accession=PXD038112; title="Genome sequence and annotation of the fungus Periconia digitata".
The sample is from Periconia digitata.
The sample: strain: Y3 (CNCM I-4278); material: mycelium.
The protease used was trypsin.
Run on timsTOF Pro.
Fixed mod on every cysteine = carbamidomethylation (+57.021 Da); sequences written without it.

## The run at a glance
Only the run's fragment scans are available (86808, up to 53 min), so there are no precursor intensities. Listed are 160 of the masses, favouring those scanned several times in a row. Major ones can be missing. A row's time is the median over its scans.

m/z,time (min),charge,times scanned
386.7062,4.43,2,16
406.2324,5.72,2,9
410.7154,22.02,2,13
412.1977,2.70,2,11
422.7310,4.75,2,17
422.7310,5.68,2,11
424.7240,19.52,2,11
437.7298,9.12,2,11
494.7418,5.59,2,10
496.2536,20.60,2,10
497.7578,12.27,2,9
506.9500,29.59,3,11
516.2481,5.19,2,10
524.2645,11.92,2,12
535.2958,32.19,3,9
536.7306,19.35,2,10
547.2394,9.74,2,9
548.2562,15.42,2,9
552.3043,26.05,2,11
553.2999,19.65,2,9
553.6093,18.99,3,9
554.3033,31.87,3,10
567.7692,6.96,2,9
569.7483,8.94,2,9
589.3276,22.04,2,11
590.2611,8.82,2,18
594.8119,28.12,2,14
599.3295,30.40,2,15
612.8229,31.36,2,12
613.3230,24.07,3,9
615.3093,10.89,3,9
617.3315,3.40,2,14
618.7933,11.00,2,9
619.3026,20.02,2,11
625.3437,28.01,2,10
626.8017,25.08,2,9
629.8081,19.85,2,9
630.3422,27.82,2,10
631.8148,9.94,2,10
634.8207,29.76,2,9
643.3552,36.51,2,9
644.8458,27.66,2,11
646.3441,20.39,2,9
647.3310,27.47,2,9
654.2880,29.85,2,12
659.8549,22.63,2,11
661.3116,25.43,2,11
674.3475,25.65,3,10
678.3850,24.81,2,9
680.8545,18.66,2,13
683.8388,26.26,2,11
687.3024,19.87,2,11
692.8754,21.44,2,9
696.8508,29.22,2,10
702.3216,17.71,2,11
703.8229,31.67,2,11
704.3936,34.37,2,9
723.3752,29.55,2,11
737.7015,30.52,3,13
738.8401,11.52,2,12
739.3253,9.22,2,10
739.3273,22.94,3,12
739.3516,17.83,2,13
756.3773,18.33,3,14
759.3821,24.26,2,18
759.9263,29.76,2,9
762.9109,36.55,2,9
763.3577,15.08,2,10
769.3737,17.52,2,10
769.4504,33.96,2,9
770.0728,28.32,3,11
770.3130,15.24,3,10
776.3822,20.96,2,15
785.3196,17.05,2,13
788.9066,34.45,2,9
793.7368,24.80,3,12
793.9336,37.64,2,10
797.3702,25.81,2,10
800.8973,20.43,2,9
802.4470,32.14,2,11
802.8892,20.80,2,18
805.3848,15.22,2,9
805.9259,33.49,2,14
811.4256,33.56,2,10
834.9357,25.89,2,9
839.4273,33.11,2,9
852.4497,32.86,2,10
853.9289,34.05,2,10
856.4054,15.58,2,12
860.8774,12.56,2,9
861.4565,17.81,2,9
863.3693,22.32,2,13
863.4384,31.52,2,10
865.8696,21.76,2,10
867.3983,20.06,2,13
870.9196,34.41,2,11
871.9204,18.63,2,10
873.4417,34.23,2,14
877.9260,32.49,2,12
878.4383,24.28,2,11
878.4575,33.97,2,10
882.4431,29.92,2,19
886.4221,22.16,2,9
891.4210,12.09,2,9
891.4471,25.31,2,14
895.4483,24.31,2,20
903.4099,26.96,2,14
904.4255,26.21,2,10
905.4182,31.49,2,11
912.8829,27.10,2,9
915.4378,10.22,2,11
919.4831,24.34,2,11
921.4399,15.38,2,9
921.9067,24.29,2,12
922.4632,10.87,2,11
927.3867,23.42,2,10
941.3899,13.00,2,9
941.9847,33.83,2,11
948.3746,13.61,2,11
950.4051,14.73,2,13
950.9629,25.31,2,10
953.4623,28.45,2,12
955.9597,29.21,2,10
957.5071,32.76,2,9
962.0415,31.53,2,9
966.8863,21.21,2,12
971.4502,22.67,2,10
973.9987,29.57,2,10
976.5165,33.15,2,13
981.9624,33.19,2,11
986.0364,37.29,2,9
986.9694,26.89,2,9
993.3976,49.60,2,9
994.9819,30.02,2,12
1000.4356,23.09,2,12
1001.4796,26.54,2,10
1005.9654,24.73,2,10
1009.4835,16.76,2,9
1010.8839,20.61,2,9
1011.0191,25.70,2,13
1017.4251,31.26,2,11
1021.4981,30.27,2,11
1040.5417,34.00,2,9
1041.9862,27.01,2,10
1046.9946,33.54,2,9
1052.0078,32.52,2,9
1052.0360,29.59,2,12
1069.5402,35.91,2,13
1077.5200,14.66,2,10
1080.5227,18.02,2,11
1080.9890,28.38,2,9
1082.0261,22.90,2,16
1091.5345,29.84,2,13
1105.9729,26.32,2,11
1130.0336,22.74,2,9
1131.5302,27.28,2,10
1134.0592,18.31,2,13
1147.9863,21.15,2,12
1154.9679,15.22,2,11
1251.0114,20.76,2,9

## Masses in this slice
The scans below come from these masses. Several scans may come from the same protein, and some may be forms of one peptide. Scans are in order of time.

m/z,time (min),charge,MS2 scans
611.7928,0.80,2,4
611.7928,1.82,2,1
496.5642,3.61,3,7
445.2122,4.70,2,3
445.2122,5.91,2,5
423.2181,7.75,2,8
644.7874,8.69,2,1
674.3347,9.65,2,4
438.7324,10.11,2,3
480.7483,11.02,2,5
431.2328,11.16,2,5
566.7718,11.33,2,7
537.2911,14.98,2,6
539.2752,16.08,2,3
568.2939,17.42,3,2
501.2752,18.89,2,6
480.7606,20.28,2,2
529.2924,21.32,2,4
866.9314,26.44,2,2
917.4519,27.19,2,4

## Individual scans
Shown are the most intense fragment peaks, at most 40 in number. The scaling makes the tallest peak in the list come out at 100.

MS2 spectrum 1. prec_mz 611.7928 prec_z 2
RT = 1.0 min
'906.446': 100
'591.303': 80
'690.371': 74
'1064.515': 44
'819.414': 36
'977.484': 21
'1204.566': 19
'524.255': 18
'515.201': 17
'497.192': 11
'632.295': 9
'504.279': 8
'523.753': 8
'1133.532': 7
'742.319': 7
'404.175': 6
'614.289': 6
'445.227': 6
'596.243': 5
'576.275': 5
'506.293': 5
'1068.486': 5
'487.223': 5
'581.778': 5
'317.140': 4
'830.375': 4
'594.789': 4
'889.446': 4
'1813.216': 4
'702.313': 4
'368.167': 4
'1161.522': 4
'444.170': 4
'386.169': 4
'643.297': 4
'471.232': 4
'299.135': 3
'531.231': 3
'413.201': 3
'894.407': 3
Peak labels: 504.279 is y5, 591.303 is y6, 690.371 is y7, 819.414 is y8, 906.446 is y9, 977.484 is y10, 1064.515 is y11, 576.275 is y12++, 317.140 is b4, 404.175 is b5, 523.753 is y11-H2O++, 524.255 is y11-NH3++, 1133.532 is y12-H2O, 299.135 is b4-H2O, 386.169 is b5-H2O, 515.201 is b6-H2O
Suggested sequence: ASSASEVSSAQAK
How sure: 0.99
Not ruled out: n/a
Source protein: Uncharacterized protein (PDIGIT_LOCUS7175, A0A9W4UFV2)

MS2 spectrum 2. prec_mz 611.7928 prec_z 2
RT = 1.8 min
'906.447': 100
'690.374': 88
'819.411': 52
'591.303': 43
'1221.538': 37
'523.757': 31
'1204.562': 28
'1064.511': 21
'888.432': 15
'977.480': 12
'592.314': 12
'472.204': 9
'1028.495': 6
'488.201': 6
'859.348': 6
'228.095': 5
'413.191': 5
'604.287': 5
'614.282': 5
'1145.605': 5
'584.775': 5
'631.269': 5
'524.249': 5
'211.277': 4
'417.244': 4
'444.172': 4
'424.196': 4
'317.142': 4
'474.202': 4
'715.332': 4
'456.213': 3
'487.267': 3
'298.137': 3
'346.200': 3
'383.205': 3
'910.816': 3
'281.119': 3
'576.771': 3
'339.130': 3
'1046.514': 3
The same precursor as scan 1. Shared peaks include scan 1's b4, y6, y7, y8, y9, y10 and y11.
Peak labels: 417.244 is y4, 591.303 is y6, 690.374 is y7, 819.411 is y8, 906.447 is y9, 977.480 is y10, 1064.511 is y11, 317.142 is b4, 888.432 is y9-H2O, 523.757 is y11-H2O++, 524.249 is y11-NH3++, 228.095 is b3-H2O
Suggested sequence: ASSASEVSSAQAK
How sure: 0.99
Not ruled out: n/a
Source protein: Uncharacterized protein (PDIGIT_LOCUS7175, A0A9W4UFV2)

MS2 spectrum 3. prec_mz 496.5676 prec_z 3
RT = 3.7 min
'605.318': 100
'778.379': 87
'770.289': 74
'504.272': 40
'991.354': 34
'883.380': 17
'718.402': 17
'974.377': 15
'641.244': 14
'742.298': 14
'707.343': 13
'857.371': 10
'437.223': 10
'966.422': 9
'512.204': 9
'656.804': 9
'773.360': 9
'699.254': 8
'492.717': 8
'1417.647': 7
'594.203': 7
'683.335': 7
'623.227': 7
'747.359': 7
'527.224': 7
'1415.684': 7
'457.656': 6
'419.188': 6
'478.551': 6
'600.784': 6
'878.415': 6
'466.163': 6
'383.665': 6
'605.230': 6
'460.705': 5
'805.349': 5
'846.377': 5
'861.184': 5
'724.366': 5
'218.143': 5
Peak labels: 504.272 is y5, 605.318 is y6, 718.402 is y7, 600.784 is y11++, 512.204 is b5, 641.244 is b6, 770.289 is b7, 883.380 is b8, 492.717 is b9++, 656.804 is y12-NH3++, 623.227 is b6-H2O, 527.224 is b10-H2O++
Suggested sequence: ASEHSEEITSAQAK
How sure: 0.90
Not ruled out: n/a
Source protein: Uncharacterized protein (PDIGIT_LOCUS7175, A0A9W4UFV2)

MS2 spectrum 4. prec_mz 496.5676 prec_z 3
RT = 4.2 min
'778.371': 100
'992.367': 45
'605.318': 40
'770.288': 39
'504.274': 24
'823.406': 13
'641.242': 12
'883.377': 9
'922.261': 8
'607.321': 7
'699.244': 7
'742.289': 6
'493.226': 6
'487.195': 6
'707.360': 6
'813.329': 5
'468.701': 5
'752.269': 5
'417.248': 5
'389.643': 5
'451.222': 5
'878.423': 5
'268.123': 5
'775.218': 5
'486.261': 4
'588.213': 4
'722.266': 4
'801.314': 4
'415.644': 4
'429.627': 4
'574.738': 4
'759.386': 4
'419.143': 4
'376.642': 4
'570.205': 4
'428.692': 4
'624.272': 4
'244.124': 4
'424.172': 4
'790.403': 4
The same precursor as scan 3 and at about the same time. Shared peaks include scan 3's b6, b7, b8, y5 and y6.
Peak labels: 417.248 is y4, 504.274 is y5, 605.318 is y6, 641.242 is b6, 770.288 is b7, 883.377 is b8, 486.261 is y5-H2O, 244.124 is y5-NH3++, 752.269 is b7-H2O, 376.642 is b7-H2O++, 742.289 is a7
Suggested sequence: ASEHSEEITSAQAK
How sure: 0.90
Not ruled out: n/a
Source protein: Uncharacterized protein (PDIGIT_LOCUS7175, A0A9W4UFV2)

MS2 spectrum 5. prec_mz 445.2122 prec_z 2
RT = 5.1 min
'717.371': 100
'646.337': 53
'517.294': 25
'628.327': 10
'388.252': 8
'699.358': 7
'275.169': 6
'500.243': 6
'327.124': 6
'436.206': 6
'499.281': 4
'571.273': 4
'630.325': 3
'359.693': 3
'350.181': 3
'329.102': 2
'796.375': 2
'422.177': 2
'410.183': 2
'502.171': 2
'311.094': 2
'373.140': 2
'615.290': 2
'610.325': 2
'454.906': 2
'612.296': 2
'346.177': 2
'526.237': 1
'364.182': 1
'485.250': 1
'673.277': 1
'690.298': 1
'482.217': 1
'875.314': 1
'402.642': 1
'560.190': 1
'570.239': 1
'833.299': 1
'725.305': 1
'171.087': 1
Peak labels: 275.169 is y3, 388.252 is y4, 517.294 is y5, 646.337 is y6, 717.371 is y7, 502.171 is b5, 499.281 is y5-H2O, 628.327 is y6-H2O, 699.358 is y7-H2O, 350.181 is y7-H2O++, 725.305 is b8-H2O, 436.206 is parent-H2O++
Suggested sequence: GDAEELGAK
How sure: 0.99
Not ruled out: n/a
Source protein: Uncharacterized protein (PDIGIT_LOCUS7175, A0A9W4UFV2)

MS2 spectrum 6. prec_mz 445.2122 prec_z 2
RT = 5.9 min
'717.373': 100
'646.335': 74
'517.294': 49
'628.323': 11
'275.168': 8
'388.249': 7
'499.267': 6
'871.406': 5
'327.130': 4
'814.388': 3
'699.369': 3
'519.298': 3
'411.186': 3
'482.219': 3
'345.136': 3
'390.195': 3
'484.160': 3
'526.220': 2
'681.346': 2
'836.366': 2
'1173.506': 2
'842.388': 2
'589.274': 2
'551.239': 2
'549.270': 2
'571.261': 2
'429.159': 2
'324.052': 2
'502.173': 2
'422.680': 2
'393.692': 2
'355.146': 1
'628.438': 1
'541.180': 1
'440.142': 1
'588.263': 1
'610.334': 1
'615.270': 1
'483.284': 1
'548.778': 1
Same precursor as scan 5. The peaks in common include scan 5's b5, y3, y4, y5, y6 and y7.
Peak labels: 275.168 is y3, 388.249 is y4, 517.294 is y5, 646.335 is y6, 717.373 is y7, 502.173 is b5, 628.323 is y6-H2O, 699.369 is y7-H2O, 814.388 is y8-H2O, 484.160 is b5-H2O
Suggested sequence: GDAEELGAK
How sure: 0.99
Not ruled out: n/a
Source protein: Uncharacterized protein (PDIGIT_LOCUS7175, A0A9W4UFV2)

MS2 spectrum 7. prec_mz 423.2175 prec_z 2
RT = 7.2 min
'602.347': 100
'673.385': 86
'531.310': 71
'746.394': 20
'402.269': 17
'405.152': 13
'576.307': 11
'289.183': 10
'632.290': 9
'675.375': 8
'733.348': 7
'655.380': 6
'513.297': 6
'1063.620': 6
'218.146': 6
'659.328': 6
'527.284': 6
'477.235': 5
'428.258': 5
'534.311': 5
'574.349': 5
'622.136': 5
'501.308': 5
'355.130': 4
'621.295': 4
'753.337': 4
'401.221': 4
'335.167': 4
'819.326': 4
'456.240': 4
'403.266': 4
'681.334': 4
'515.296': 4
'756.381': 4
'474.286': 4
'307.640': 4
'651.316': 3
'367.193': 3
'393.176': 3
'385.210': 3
Peak labels: 218.146 is y2, 289.183 is y3, 402.269 is y4, 531.310 is y5, 602.347 is y6, 673.385 is y7, 513.297 is y5-H2O, 655.380 is y7-H2O
Suggested sequence: GDAAELAAK
How sure: 0.99
Not ruled out: n/a
Source protein: Uncharacterized protein (PDIGIT_LOCUS7175, A0A9W4UFV2)

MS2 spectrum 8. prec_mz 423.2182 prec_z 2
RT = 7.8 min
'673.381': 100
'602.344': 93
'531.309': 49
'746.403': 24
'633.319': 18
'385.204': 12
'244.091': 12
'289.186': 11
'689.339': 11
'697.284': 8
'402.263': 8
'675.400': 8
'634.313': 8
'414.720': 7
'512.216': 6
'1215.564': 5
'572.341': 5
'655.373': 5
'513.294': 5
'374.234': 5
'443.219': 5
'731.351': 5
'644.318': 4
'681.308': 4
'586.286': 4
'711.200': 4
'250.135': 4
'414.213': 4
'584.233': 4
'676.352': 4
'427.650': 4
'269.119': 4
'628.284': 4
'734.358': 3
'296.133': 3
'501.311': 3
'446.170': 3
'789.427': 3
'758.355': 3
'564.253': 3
The same precursor as scan 7. Recurring here: that scan's y3, y4, y5, y6 and y7.
Peak labels: 289.186 is y3, 402.263 is y4, 531.309 is y5, 602.344 is y6, 673.381 is y7, 244.091 is b3, 628.284 is b7, 513.294 is y5-H2O, 655.373 is y7-H2O, 681.308 is b8-H2O, 414.213 is parent-H2O++, 385.204 is int(AAEL)
Suggested sequence: GDAAELAAK
How sure: 0.99
Not ruled out: n/a
Source protein: Uncharacterized protein (PDIGIT_LOCUS7175, A0A9W4UFV2)

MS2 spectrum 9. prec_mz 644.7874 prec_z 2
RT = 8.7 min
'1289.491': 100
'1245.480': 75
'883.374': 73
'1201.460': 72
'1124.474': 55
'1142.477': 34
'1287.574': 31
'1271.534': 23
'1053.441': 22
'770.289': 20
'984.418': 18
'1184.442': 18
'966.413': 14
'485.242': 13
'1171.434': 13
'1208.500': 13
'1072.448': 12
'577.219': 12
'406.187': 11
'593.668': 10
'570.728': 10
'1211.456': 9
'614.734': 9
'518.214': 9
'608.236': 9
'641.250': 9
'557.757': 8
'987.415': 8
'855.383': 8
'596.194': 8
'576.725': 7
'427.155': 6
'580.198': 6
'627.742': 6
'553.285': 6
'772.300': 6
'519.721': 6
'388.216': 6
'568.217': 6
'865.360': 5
Relative to scan 3, the neutral mass is about 199.12 Da lighter. Recurring here: scan 3's b6, b7 and b8. Shifted by that mass: scan 3's y6 to 406.187 (y4 here).
Peak labels: 406.187 is y4, 641.250 is b6, 770.289 is b7, 883.374 is b8, 984.418 is b9, 1142.477 is b11, 865.360 is b8-H2O, 966.413 is b9-H2O, 1053.441 is b10-H2O, 1124.474 is b11-H2O, 855.383 is a8
Suggested sequence: ASEHSEEITSAQ
How sure: 0.85
Not ruled out: n/a
Source protein: Uncharacterized protein (PDIGIT_LOCUS7175, A0A9W4UFV2)

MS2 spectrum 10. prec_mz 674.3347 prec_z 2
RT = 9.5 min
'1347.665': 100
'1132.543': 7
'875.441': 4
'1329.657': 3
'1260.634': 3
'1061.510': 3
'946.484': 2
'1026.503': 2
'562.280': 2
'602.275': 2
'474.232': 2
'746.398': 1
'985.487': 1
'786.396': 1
Peak labels: 562.280 is y5, 746.398 is y7, 875.441 is y8, 946.484 is y9, 1061.510 is y10, 1132.543 is y11, 1260.634 is y12, 602.275 is b6, 786.396 is b8, 985.487 is b10, 1347.665 is parent
Suggested sequence: SKADAEALAQSEK
How sure: 0.99
Not ruled out: n/a
Source protein: Uncharacterized protein (PDIGIT_LOCUS7175, A0A9W4UFV2)

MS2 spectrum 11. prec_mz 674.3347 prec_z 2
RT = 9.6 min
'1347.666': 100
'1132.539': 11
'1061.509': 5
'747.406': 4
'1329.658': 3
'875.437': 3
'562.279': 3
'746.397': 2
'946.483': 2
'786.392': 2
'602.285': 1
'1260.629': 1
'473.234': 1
Same precursor as scan 10 and at about the same time. The peaks in common include that scan's b8, y5, y7, y8, y9, y10, y11 and y12.
Peak labels: 562.279 is y5, 746.397 is y7, 875.437 is y8, 946.483 is y9, 1061.509 is y10, 1132.539 is y11, 1260.629 is y12, 473.234 is b5, 602.285 is b6, 786.392 is b8, 1347.666 is parent
Suggested sequence: SKADAEALAQSEK
How sure: 0.99
Not ruled out: n/a
Source protein: Uncharacterized protein (PDIGIT_LOCUS7175, A0A9W4UFV2)

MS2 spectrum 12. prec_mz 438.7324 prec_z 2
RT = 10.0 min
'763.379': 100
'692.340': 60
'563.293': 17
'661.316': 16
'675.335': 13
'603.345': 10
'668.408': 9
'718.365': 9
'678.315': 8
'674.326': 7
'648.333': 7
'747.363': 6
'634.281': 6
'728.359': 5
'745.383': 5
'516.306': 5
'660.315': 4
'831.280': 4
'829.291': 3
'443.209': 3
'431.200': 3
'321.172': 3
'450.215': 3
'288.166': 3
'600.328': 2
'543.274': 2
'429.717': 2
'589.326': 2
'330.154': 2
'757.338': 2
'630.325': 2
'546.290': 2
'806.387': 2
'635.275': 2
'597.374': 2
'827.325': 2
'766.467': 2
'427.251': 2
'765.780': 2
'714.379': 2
Peak labels: 321.172 is y3, 450.215 is y4, 563.293 is y5, 692.340 is y6, 763.379 is y7, 427.251 is b4, 674.326 is y6-H2O, 443.209 is int(AELE)
Suggested sequence: IAELESSK
How sure: 0.99
Not ruled out: n/a
Source protein: Uncharacterized protein (PDIGIT_LOCUS7175, A0A9W4UFV2)

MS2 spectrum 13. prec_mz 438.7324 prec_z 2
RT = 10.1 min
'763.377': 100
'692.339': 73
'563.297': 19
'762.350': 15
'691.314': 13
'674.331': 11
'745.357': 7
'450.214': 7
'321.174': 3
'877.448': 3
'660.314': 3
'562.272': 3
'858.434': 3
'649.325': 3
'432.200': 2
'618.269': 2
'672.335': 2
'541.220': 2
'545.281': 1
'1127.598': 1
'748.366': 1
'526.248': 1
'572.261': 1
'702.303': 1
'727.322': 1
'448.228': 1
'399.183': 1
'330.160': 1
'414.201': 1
The same precursor as scan 12 and at about the same time. The peaks in common include that scan's y3, y4, y5, y6 and y7.
Peak labels: 321.174 is y3, 450.214 is y4, 563.297 is y5, 692.339 is y6, 763.377 is y7, 432.200 is y4-H2O, 674.331 is y6-H2O, 330.160 is int(LES)
Suggested sequence: IAELESSK
How sure: 0.99
Not ruled out: n/a
Source protein: Uncharacterized protein (PDIGIT_LOCUS7175, A0A9W4UFV2)

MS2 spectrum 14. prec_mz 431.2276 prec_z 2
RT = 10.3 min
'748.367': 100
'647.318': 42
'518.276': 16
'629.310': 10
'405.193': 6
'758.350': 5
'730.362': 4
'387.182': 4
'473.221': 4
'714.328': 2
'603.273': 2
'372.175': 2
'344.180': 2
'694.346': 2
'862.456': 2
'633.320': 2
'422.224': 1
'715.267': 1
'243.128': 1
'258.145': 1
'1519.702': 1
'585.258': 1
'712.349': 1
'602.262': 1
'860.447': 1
Peak labels: 405.193 is y3, 518.276 is y4, 647.318 is y5, 748.367 is y6, 344.180 is b3, 258.145 is y2-H2O, 387.182 is y3-H2O, 629.310 is y5-H2O, 730.362 is y6-H2O, 422.224 is parent-H2O++, 372.175 is int(ELE), 473.221 is int(TELE)
Suggested sequence: ITELEEK
How sure: 0.98
Not ruled out: n/a
Source protein: Uncharacterized protein (PDIGIT_LOCUS7175, A0A9W4UFV2)

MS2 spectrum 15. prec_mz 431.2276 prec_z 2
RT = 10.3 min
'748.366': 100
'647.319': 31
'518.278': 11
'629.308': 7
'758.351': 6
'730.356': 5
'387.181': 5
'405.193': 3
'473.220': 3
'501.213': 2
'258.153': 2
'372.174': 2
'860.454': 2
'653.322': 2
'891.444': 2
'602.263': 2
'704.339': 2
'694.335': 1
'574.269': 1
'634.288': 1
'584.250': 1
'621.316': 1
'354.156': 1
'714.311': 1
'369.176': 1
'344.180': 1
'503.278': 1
The same precursor as scan 14 and at about the same time. The peaks in common include that scan's b3, y3, y4, y5 and y6.
Peak labels: 405.193 is y3, 518.278 is y4, 647.319 is y5, 748.366 is y6, 344.180 is b3, 387.181 is y3-H2O, 629.308 is y5-H2O, 730.356 is y6-H2O, 372.174 is int(ELE), 473.220 is int(TELE), 501.213 is int(ELEE)
Suggested sequence: ITELEEK
How sure: 0.95
Not ruled out: n/a
Source protein: Uncharacterized protein (PDIGIT_LOCUS7175, A0A9W4UFV2)

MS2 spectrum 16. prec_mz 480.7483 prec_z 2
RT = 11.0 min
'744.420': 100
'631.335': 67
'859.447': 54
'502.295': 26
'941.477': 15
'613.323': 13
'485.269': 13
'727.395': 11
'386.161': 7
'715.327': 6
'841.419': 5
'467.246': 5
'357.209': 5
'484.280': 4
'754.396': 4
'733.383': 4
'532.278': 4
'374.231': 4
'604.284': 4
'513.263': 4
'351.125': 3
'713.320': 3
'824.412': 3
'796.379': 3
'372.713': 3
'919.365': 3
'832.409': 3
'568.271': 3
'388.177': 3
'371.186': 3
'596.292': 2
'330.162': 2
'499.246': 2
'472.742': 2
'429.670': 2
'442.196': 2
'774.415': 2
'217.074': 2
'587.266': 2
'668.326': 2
Peak labels: 374.231 is y3, 502.295 is y4, 631.335 is y5, 744.420 is y6, 372.713 is y6++, 859.447 is y7, 330.162 is b3, 587.266 is b5, 715.327 is b6, 357.209 is y3-NH3, 485.269 is y4-NH3, 613.323 is y5-H2O, 727.395 is y6-NH3, 796.379 is b7-H2O, 499.246 is int(LEQQ)
Suggested sequence: TDLEQQVK
How sure: 0.99
Not ruled out: n/a
Source protein: Uncharacterized protein (PDIGIT_LOCUS7175, A0A9W4UFV2)

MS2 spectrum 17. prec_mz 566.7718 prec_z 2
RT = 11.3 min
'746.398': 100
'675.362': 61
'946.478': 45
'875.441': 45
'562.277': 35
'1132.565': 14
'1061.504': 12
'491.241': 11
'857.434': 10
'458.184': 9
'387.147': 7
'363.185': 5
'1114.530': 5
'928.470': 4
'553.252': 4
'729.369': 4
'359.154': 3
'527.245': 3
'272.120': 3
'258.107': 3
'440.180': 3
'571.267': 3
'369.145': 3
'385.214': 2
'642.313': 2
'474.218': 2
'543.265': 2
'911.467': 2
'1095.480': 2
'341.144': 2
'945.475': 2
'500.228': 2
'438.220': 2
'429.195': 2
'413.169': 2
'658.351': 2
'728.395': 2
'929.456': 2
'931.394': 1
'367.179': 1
Compared with scan 10, this peptide measures about 215.13 Da lighter. Shared peaks include scan 10's y5, y7, y8, y9 and y10. Moved by the same mass: scan 10's b6 to 387.147 (b4 here), b8 to 571.267 (b6 here).
Peak labels: 363.185 is y3, 491.241 is y4, 562.277 is y5, 675.362 is y6, 746.398 is y7, 875.441 is y8, 438.220 is y8++, 946.478 is y9, 1061.504 is y10, 258.107 is b3, 387.147 is b4, 458.184 is b5, 571.267 is b6, 474.218 is y4-NH3, 728.395 is y7-H2O, 729.369 is y7-NH3, 857.434 is y8-H2O, 928.470 is y9-H2O, 929.456 is y9-NH3, 553.252 is b6-H2O, 359.154 is a4, 272.120 is int(AEA)
Suggested sequence: ADAEALAQSEK
How sure: 0.99
Not ruled out: n/a
Source protein: Uncharacterized protein (PDIGIT_LOCUS7175, A0A9W4UFV2)

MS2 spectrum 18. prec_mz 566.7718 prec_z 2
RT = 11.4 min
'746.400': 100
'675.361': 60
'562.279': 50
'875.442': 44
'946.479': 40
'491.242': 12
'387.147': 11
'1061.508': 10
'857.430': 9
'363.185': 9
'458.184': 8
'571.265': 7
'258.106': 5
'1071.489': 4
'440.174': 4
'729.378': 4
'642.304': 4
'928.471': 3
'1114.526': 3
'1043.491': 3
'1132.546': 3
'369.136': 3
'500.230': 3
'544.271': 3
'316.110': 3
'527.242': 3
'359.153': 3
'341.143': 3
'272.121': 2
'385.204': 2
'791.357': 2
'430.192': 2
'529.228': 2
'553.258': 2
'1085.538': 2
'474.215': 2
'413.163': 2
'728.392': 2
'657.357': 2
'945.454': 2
Same precursor as scan 17 and at about the same time. Recurring here: scan 17's y3, y4, y5, y6, y7, y8, y9 and y10.
Peak labels: 363.185 is y3, 491.242 is y4, 562.279 is y5, 675.361 is y6, 746.400 is y7, 875.442 is y8, 946.479 is y9, 1061.508 is y10, 258.106 is b3, 387.147 is b4, 458.184 is b5, 571.265 is b6, 642.304 is b7, 474.215 is y4-NH3, 544.271 is y5-H2O, 657.357 is y6-H2O, 728.392 is y7-H2O, 729.378 is y7-NH3, 857.430 is y8-H2O, 928.471 is y9-H2O, 1043.491 is y10-H2O, 369.136 is b4-H2O, 440.174 is b5-H2O, 553.258 is b6-H2O, 359.153 is a4, 430.192 is a5, 1132.546 is parent, 272.121 is int(AEA), 316.110 is int(DAE), 385.204 is int(AEAL)
Suggested sequence: ADAEALAQSEK
How sure: 0.99
Not ruled out: n/a
Source protein: Uncharacterized protein (PDIGIT_LOCUS7175, A0A9W4UFV2)

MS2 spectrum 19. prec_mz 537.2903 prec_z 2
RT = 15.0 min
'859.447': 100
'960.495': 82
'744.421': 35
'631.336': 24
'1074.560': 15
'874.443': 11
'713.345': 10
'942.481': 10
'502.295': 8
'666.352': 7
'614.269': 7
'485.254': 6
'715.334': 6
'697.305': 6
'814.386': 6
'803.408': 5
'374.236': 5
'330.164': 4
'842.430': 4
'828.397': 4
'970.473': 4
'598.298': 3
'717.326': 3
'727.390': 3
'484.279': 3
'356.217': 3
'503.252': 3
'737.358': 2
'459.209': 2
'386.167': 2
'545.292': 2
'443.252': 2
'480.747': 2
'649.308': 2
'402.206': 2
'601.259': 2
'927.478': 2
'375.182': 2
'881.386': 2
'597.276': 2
Compared with scan 16, this peptide measures about 113.08 Da heavier. Shared peaks include that scan's y3, y4, y5, y6 and y7. Shifted by that mass: scan 16's b3 to 443.252 (b4 here), b6 to 828.397 (b7 here).
Peak labels: 374.236 is y3, 502.295 is y4, 631.336 is y5, 744.421 is y6, 859.447 is y7, 960.495 is y8, 480.747 is y8++, 330.164 is b3, 443.252 is b4, 828.397 is b7, 927.478 is b8, 727.390 is y6-NH3, 842.430 is y7-NH3, 942.481 is y8-H2O, 386.167 is int(EQQ), 459.209 is int(TDLE)
Suggested sequence: ITDLEQQVK
How sure: 0.99
Not ruled out: n/a
Source protein: Uncharacterized protein (PDIGIT_LOCUS7175, A0A9W4UFV2)

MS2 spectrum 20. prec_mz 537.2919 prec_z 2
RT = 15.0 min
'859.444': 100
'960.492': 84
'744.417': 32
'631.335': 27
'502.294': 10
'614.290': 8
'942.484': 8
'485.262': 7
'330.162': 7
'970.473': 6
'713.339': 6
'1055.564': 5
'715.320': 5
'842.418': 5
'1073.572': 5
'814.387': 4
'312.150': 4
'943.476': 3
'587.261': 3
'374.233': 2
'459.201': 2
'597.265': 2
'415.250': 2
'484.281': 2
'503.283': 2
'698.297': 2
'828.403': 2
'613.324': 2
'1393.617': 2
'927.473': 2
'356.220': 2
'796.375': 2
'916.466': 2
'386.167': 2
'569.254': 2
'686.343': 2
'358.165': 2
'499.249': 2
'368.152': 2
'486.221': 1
Same precursor as scan 19 and at about the same time. Recurring here: scan 19's b7, b8, y3, y4, y5, y6, y7 and y8.
Peak labels: 374.233 is y3, 502.294 is y4, 631.335 is y5, 744.417 is y6, 859.444 is y7, 960.492 is y8, 330.162 is b3, 828.403 is b7, 927.473 is b8, 484.281 is y4-H2O, 485.262 is y4-NH3, 613.324 is y5-H2O, 842.418 is y7-NH3, 942.484 is y8-H2O, 312.150 is b3-H2O, 1073.572 is parent, 459.201 is int(TDLE), 499.249 is int(LEQQ)
Suggested sequence: ITDLEQQVK
How sure: 0.99
Not ruled out: n/a
Source protein: Uncharacterized protein (PDIGIT_LOCUS7175, A0A9W4UFV2)

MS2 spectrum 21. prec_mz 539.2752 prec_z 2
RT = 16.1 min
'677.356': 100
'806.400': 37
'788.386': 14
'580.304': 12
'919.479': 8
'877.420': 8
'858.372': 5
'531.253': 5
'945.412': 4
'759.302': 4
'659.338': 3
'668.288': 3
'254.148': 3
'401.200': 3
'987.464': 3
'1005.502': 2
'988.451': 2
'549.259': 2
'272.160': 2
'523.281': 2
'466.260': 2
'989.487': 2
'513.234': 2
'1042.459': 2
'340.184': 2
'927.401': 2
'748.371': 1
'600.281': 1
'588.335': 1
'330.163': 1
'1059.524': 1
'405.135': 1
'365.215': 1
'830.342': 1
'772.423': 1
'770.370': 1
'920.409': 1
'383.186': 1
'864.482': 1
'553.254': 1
Peak labels: 549.259 is y5, 677.356 is y6, 806.400 is y7, 877.420 is y8, 272.160 is b3, 401.200 is b4, 531.253 is y5-H2O, 659.338 is y6-H2O, 788.386 is y7-H2O, 254.148 is b3-H2O, 383.186 is b4-H2O
Suggested sequence: SLAEKESDAK
How sure: 0.80
Not ruled out: n/a
Source protein: Uncharacterized protein (PDIGIT_LOCUS7175, A0A9W4UFV2), if the peptide is right

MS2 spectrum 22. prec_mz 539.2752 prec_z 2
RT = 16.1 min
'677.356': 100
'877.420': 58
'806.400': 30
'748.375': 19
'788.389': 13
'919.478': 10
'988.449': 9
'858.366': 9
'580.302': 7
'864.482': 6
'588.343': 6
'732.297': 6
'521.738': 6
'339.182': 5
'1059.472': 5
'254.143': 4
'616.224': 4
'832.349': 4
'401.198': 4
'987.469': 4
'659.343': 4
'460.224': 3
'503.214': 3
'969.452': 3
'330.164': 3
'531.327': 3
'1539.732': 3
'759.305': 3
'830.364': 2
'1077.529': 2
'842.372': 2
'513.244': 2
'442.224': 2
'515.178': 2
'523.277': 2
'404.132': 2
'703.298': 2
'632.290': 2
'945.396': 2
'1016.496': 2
Peak labels: 677.356 is y6, 339.182 is y6++, 806.400 is y7, 659.343 is y6-H2O, 788.389 is y7-H2O
Suggested sequence: SLAEKESDAK
How sure: 0.80
Not ruled out: n/a
Source protein: Uncharacterized protein (PDIGIT_LOCUS7175, A0A9W4UFV2), if the peptide is right

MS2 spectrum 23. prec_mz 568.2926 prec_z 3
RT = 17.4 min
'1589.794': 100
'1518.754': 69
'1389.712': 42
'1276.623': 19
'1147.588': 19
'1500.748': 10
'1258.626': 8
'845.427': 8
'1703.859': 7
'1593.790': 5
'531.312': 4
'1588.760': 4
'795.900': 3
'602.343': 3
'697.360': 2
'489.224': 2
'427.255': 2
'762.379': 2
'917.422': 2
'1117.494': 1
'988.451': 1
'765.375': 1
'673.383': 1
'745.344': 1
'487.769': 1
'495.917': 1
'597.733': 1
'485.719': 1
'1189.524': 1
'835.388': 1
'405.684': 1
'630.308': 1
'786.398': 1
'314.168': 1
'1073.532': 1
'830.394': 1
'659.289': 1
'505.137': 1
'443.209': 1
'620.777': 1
Compared with scan 12, this peptide measures about 826.41 Da heavier. Recurring here: that scan's b4. Moved by the same mass: scan 12's y3 to 1147.588 (y12 here), y4 to 1276.623 (y13 here), y5 to 1389.712 (y14 here), y6 to 1518.754 (y15 here), y7 to 1589.794 (y16 here).
Peak labels: 531.312 is y5, 602.343 is y6, 673.383 is y7, 845.427 is y9, 1147.588 is y12, 1276.623 is y13, 1389.712 is y14, 1518.754 is y15, 1589.794 is y16, 314.168 is b3, 427.255 is b4, 1258.626 is y13-H2O, 630.308 is y13-NH3++, 1500.748 is y15-H2O, 786.398 is y16-H2O++, 443.209 is int(AELE)
Suggested sequence: IAELESSKGDAAELAAK
How sure: 0.99
Not ruled out: n/a
Source protein: Uncharacterized protein (PDIGIT_LOCUS7175, A0A9W4UFV2)

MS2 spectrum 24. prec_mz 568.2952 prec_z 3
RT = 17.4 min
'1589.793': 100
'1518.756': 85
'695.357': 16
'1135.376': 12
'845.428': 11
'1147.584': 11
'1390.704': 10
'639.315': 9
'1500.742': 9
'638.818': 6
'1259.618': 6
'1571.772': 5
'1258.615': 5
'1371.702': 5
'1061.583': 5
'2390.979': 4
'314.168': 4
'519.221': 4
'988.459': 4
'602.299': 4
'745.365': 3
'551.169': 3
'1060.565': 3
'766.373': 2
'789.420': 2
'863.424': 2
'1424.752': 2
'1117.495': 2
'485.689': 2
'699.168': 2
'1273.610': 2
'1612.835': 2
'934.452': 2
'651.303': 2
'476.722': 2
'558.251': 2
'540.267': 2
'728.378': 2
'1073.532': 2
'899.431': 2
The same precursor as scan 23 and at about the same time. Shared peaks include that scan's b3, y9, y12, y15 and y16.
Peak labels: 845.428 is y9, 1060.565 is y11, 1147.584 is y12, 638.818 is y13++, 695.357 is y14++, 1518.756 is y15, 1589.793 is y16, 314.168 is b3, 651.303 is b13++, 1258.615 is y13-H2O, 1259.618 is y13-NH3, 1371.702 is y14-H2O, 1500.742 is y15-H2O, 1571.772 is y16-H2O, 639.315 is y13++ 13C
Suggested sequence: IAELESSKGDAAELAAK
How sure: 0.99
Not ruled out: n/a
Source protein: Uncharacterized protein (PDIGIT_LOCUS7175, A0A9W4UFV2)

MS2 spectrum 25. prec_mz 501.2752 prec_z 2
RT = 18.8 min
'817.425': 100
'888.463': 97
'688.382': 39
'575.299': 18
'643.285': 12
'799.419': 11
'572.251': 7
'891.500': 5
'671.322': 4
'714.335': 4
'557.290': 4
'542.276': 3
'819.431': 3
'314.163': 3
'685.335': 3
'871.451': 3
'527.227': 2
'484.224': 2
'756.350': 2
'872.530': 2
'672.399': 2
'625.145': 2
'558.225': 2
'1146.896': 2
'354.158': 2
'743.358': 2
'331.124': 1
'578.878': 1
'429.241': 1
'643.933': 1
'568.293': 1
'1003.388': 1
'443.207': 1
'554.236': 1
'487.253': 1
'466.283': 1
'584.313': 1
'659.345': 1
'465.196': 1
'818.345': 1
Peak labels: 575.299 is y5, 688.382 is y6, 817.425 is y7, 888.463 is y8, 685.335 is b6, 557.290 is y5-H2O, 799.419 is y7-H2O, 443.207 is int(AELE)
Suggested sequence: IAELEEAVK
How sure: 0.99
Not ruled out: n/a
Source protein: Uncharacterized protein (PDIGIT_LOCUS7175, A0A9W4UFV2)

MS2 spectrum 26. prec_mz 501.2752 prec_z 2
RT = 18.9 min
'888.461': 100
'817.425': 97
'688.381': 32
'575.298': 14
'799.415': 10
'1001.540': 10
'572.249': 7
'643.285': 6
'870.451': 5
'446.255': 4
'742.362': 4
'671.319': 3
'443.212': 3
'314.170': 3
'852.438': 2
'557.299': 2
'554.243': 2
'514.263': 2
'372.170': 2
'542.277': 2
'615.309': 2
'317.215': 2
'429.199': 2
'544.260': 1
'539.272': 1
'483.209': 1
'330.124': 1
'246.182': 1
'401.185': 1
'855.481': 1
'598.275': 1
Same precursor as scan 25 and at about the same time. The peaks in common include scan 25's y5, y6, y7 and y8.
Peak labels: 246.182 is y2, 317.215 is y3, 446.255 is y4, 575.298 is y5, 688.381 is y6, 817.425 is y7, 888.461 is y8, 314.170 is b3, 799.415 is y7-H2O, 870.451 is y8-H2O, 1001.540 is parent, 330.124 is int(EEA), 443.212 is int(AELE)
Suggested sequence: IAELEEAVK
How sure: 0.99
Not ruled out: n/a
Source protein: Uncharacterized protein (PDIGIT_LOCUS7175, A0A9W4UFV2)

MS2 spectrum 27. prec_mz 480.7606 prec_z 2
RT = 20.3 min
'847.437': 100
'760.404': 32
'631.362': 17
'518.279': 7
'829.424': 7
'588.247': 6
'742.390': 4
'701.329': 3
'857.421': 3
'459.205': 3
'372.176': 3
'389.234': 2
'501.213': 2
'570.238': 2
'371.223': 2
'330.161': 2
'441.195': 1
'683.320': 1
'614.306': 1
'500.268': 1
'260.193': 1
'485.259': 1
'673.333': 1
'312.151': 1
Peak labels: 260.193 is y2, 389.234 is y3, 518.279 is y4, 631.362 is y5, 760.404 is y6, 847.437 is y7, 330.161 is b3, 701.329 is b6, 371.223 is y3-H2O, 500.268 is y4-H2O, 742.390 is y6-H2O, 829.424 is y7-H2O, 312.151 is b3-H2O, 683.320 is b6-H2O, 673.333 is a6, 372.176 is int(ELE), 459.205 is int(SELE), 485.259 is int(LEEL), 501.213 is int(ELEE)
Suggested sequence: ISELEELK
How sure: 0.98
Not ruled out: n/a
Source protein: Uncharacterized protein (PDIGIT_LOCUS7175, A0A9W4UFV2)

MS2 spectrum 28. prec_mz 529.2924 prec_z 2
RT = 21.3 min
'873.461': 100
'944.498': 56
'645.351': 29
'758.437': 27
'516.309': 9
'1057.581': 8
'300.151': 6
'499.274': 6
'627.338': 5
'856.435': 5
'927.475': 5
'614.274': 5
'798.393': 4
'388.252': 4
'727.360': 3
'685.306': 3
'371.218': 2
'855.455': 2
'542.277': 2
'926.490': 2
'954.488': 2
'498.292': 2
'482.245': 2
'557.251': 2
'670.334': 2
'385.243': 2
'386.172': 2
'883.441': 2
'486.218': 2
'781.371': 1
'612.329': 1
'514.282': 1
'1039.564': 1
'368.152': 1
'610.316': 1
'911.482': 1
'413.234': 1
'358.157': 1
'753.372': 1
Peak labels: 388.252 is y3, 516.309 is y4, 645.351 is y5, 758.437 is y6, 873.461 is y7, 944.498 is y8, 300.151 is b3, 413.234 is b4, 542.277 is b5, 670.334 is b6, 798.393 is b7, 911.482 is b8, 627.338 is y5-H2O, 855.455 is y7-H2O, 856.435 is y7-NH3, 926.490 is y8-H2O, 927.475 is y8-NH3, 781.371 is b7-NH3, 385.243 is a4, 514.282 is a5, 1057.581 is parent, 358.157 is int(DLE), 486.218 is int(DLEQ)
Suggested sequence: LADLEQQLK
How sure: 0.99
Not ruled out: n/a
Source protein: Uncharacterized protein (PDIGIT_LOCUS7175, A0A9W4UFV2)

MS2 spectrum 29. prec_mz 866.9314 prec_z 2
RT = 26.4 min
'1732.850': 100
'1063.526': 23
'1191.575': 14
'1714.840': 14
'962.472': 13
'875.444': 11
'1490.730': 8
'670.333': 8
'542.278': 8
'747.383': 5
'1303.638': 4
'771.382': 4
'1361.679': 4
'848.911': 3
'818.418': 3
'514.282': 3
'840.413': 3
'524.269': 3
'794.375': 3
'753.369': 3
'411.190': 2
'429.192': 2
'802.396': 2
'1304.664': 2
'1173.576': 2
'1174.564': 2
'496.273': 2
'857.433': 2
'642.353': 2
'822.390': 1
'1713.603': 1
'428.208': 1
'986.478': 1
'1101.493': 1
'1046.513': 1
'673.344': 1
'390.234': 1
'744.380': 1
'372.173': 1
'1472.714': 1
Peak labels: 390.234 is y4, 747.383 is y7, 818.418 is y8, 875.444 is y9, 962.472 is y10, 1063.526 is y11, 1191.575 is y12, 1304.664 is y13, 1361.679 is y14, 1490.730 is y15, 802.396 is y16++, 372.173 is b3, 429.192 is b4, 542.278 is b5, 670.333 is b6, 771.382 is b7, 986.478 is b10, 1101.493 is b11, 857.433 is y9-H2O, 1046.513 is y11-NH3, 1173.576 is y12-H2O, 1174.564 is y12-NH3, 1472.714 is y15-H2O, 411.190 is b4-H2O, 524.269 is b5-H2O, 753.369 is b7-H2O, 840.413 is b8-H2O, 514.282 is a5, 1732.850 is parent, 428.208 is int(EGLQ)
Suggested sequence: ELEGLQTSGADEITAAK
How sure: 0.99
Not ruled out: n/a
Source protein: Uncharacterized protein (PDIGIT_LOCUS7175, A0A9W4UFV2)

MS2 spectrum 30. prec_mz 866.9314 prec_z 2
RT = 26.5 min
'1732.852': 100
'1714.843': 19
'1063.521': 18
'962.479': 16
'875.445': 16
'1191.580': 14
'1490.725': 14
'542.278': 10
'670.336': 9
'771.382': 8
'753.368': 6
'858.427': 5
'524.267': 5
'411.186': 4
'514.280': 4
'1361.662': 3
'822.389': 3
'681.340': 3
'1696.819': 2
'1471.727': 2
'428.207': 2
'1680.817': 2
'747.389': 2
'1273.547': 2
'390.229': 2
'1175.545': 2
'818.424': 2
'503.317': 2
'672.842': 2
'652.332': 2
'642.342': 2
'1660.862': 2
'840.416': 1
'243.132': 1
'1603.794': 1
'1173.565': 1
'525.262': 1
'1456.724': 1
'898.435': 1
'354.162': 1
Same precursor as scan 29 and at about the same time. The peaks in common include scan 29's y7, y8, y9, y10, y11, y12, y14 and y15.
Peak labels: 390.229 is y4, 503.317 is y5, 747.389 is y7, 818.424 is y8, 875.445 is y9, 962.479 is y10, 1063.521 is y11, 1191.580 is y12, 1361.662 is y14, 681.340 is y14++, 1490.725 is y15, 1603.794 is y16, 243.132 is b2, 542.278 is b5, 670.336 is b6, 771.382 is b7, 858.427 is b8, 1173.565 is y12-H2O, 672.842 is y14-NH3++, 354.162 is b3-H2O, 411.186 is b4-H2O, 524.267 is b5-H2O, 652.332 is b6-H2O, 753.368 is b7-H2O, 840.416 is b8-H2O, 642.342 is a6, 1732.852 is parent
Suggested sequence: ELEGLQTSGADEITAAK
How sure: 0.99
Not ruled out: n/a
Source protein: Uncharacterized protein (PDIGIT_LOCUS7175, A0A9W4UFV2)

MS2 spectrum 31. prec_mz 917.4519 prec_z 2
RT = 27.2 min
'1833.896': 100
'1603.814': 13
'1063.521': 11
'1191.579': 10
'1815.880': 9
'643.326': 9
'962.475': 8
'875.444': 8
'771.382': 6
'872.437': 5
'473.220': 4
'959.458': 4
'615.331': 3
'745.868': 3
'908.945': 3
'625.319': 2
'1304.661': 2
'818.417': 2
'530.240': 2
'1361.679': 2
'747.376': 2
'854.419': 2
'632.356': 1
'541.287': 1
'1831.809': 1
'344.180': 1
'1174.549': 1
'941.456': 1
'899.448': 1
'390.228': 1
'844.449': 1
Compared with scan 29, this peptide measures about 101.04 Da heavier. Shared peaks include scan 29's y7, y8, y9, y10, y11, y12, y13 and y14. Moved by the same mass: scan 29's b3 to 473.220 (b4 here), b4 to 530.240 (b5 here), b5 to 643.326 (b6 here), b6 to 771.382 (b7 here), b7 to 872.437 (b8 here).
Peak labels: 390.228 is y4, 632.356 is y6, 747.376 is y7, 818.417 is y8, 875.444 is y9, 962.475 is y10, 1063.521 is y11, 1191.579 is y12, 1304.661 is y13, 1361.679 is y14, 745.868 is y15++, 1603.814 is y16, 344.180 is b3, 473.220 is b4, 530.240 is b5, 643.326 is b6, 771.382 is b7, 872.437 is b8, 959.458 is b9, 615.331 is y6-NH3, 1174.549 is y12-NH3, 625.319 is b6-H2O, 854.419 is b8-H2O, 941.456 is b9-H2O, 908.945 is parent-NH3++, 1833.896 is parent
Suggested sequence: TELEGLQTSGADEITAAK
How sure: 0.99
Not ruled out: n/a
Source protein: Uncharacterized protein (PDIGIT_LOCUS7175, A0A9W4UFV2)

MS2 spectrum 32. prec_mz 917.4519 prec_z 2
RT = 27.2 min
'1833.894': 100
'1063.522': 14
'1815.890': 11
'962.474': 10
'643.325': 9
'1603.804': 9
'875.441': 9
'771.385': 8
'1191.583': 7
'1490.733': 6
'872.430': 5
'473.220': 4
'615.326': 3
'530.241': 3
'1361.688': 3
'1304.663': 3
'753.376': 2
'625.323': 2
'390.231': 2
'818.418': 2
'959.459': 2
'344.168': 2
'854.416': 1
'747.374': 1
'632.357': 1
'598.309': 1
Same precursor as scan 31 and at about the same time. Recurring here: that scan's y8, y9, y10, y11, y12, y13, y14 and y16.
Peak labels: 390.231 is y4, 632.357 is y6, 747.374 is y7, 818.418 is y8, 875.441 is y9, 962.474 is y10, 1063.522 is y11, 1191.583 is y12, 1304.663 is y13, 1361.688 is y14, 1490.733 is y15, 1603.804 is y16, 473.220 is b4, 530.241 is b5, 643.325 is b6, 771.385 is b7, 872.430 is b8, 959.459 is b9, 615.326 is y6-NH3, 625.323 is b6-H2O, 753.376 is b7-H2O, 854.416 is b8-H2O, 1833.894 is parent
Suggested sequence: TELEGLQTSGADEITAAK
How sure: 0.99
Not ruled out: n/a
Source protein: Uncharacterized protein (PDIGIT_LOCUS7175, A0A9W4UFV2)

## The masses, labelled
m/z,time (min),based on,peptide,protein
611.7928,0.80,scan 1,ASSASEVSSAQAK,Uncharacterized protein (A0A9W4UFV2)
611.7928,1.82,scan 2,ASSASEVSSAQAK,Uncharacterized protein (A0A9W4UFV2)
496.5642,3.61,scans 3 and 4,ASEHSEEITSAQAK,Uncharacterized protein (A0A9W4UFV2)
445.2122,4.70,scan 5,GDAEELGAK,Uncharacterized protein (A0A9W4UFV2)
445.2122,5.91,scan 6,GDAEELGAK,Uncharacterized protein (A0A9W4UFV2)
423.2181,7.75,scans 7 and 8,GDAAELAAK,Uncharacterized protein (A0A9W4UFV2)
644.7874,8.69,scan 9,ASEHSEEITSAQ,Uncharacterized protein (A0A9W4UFV2)
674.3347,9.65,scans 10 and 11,SKADAEALAQSEK,Uncharacterized protein (A0A9W4UFV2)
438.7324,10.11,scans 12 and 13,IAELESSK,Uncharacterized protein (A0A9W4UFV2)
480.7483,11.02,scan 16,TDLEQQVK,Uncharacterized protein (A0A9W4UFV2)
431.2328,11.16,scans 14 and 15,ITELEEK,Uncharacterized protein (A0A9W4UFV2)
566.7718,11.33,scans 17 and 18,ADAEALAQSEK,Uncharacterized protein (A0A9W4UFV2)
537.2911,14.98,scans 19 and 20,ITDLEQQVK,Uncharacterized protein (A0A9W4UFV2)
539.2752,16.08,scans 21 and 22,SLAEKESDAK (uncertain),"Uncharacterized protein (A0A9W4UFV2), if the peptide is right"
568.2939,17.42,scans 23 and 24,IAELESSKGDAAELAAK,Uncharacterized protein (A0A9W4UFV2)
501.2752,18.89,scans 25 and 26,IAELEEAVK,Uncharacterized protein (A0A9W4UFV2)
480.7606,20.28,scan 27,ISELEELK,Uncharacterized protein (A0A9W4UFV2)
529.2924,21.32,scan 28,LADLEQQLK,Uncharacterized protein (A0A9W4UFV2)
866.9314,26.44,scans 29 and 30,ELEGLQTSGADEITAAK,Uncharacterized protein (A0A9W4UFV2)
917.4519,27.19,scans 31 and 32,TELEGLQTSGADEITAAK,Uncharacterized protein (A0A9W4UFV2)

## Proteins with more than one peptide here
- Scans 1, 2, 3, 4, 5, 6, 7, 8, 9, 10, 11, 12, 13, 14, 15, 16, 17, 18, 19, 20, 23, 24, 25, 26, 27, 28, 29, 30, 31 and 32: 17 peptides of Uncharacterized protein (PDIGIT_LOCUS7175, A0A9W4UFV2). These scans cover residues 582-599, 602-610, 617-625, 647-687, 689-728 and 741-749 of its 1320 residues. Scans 21 and 22 may belong here too.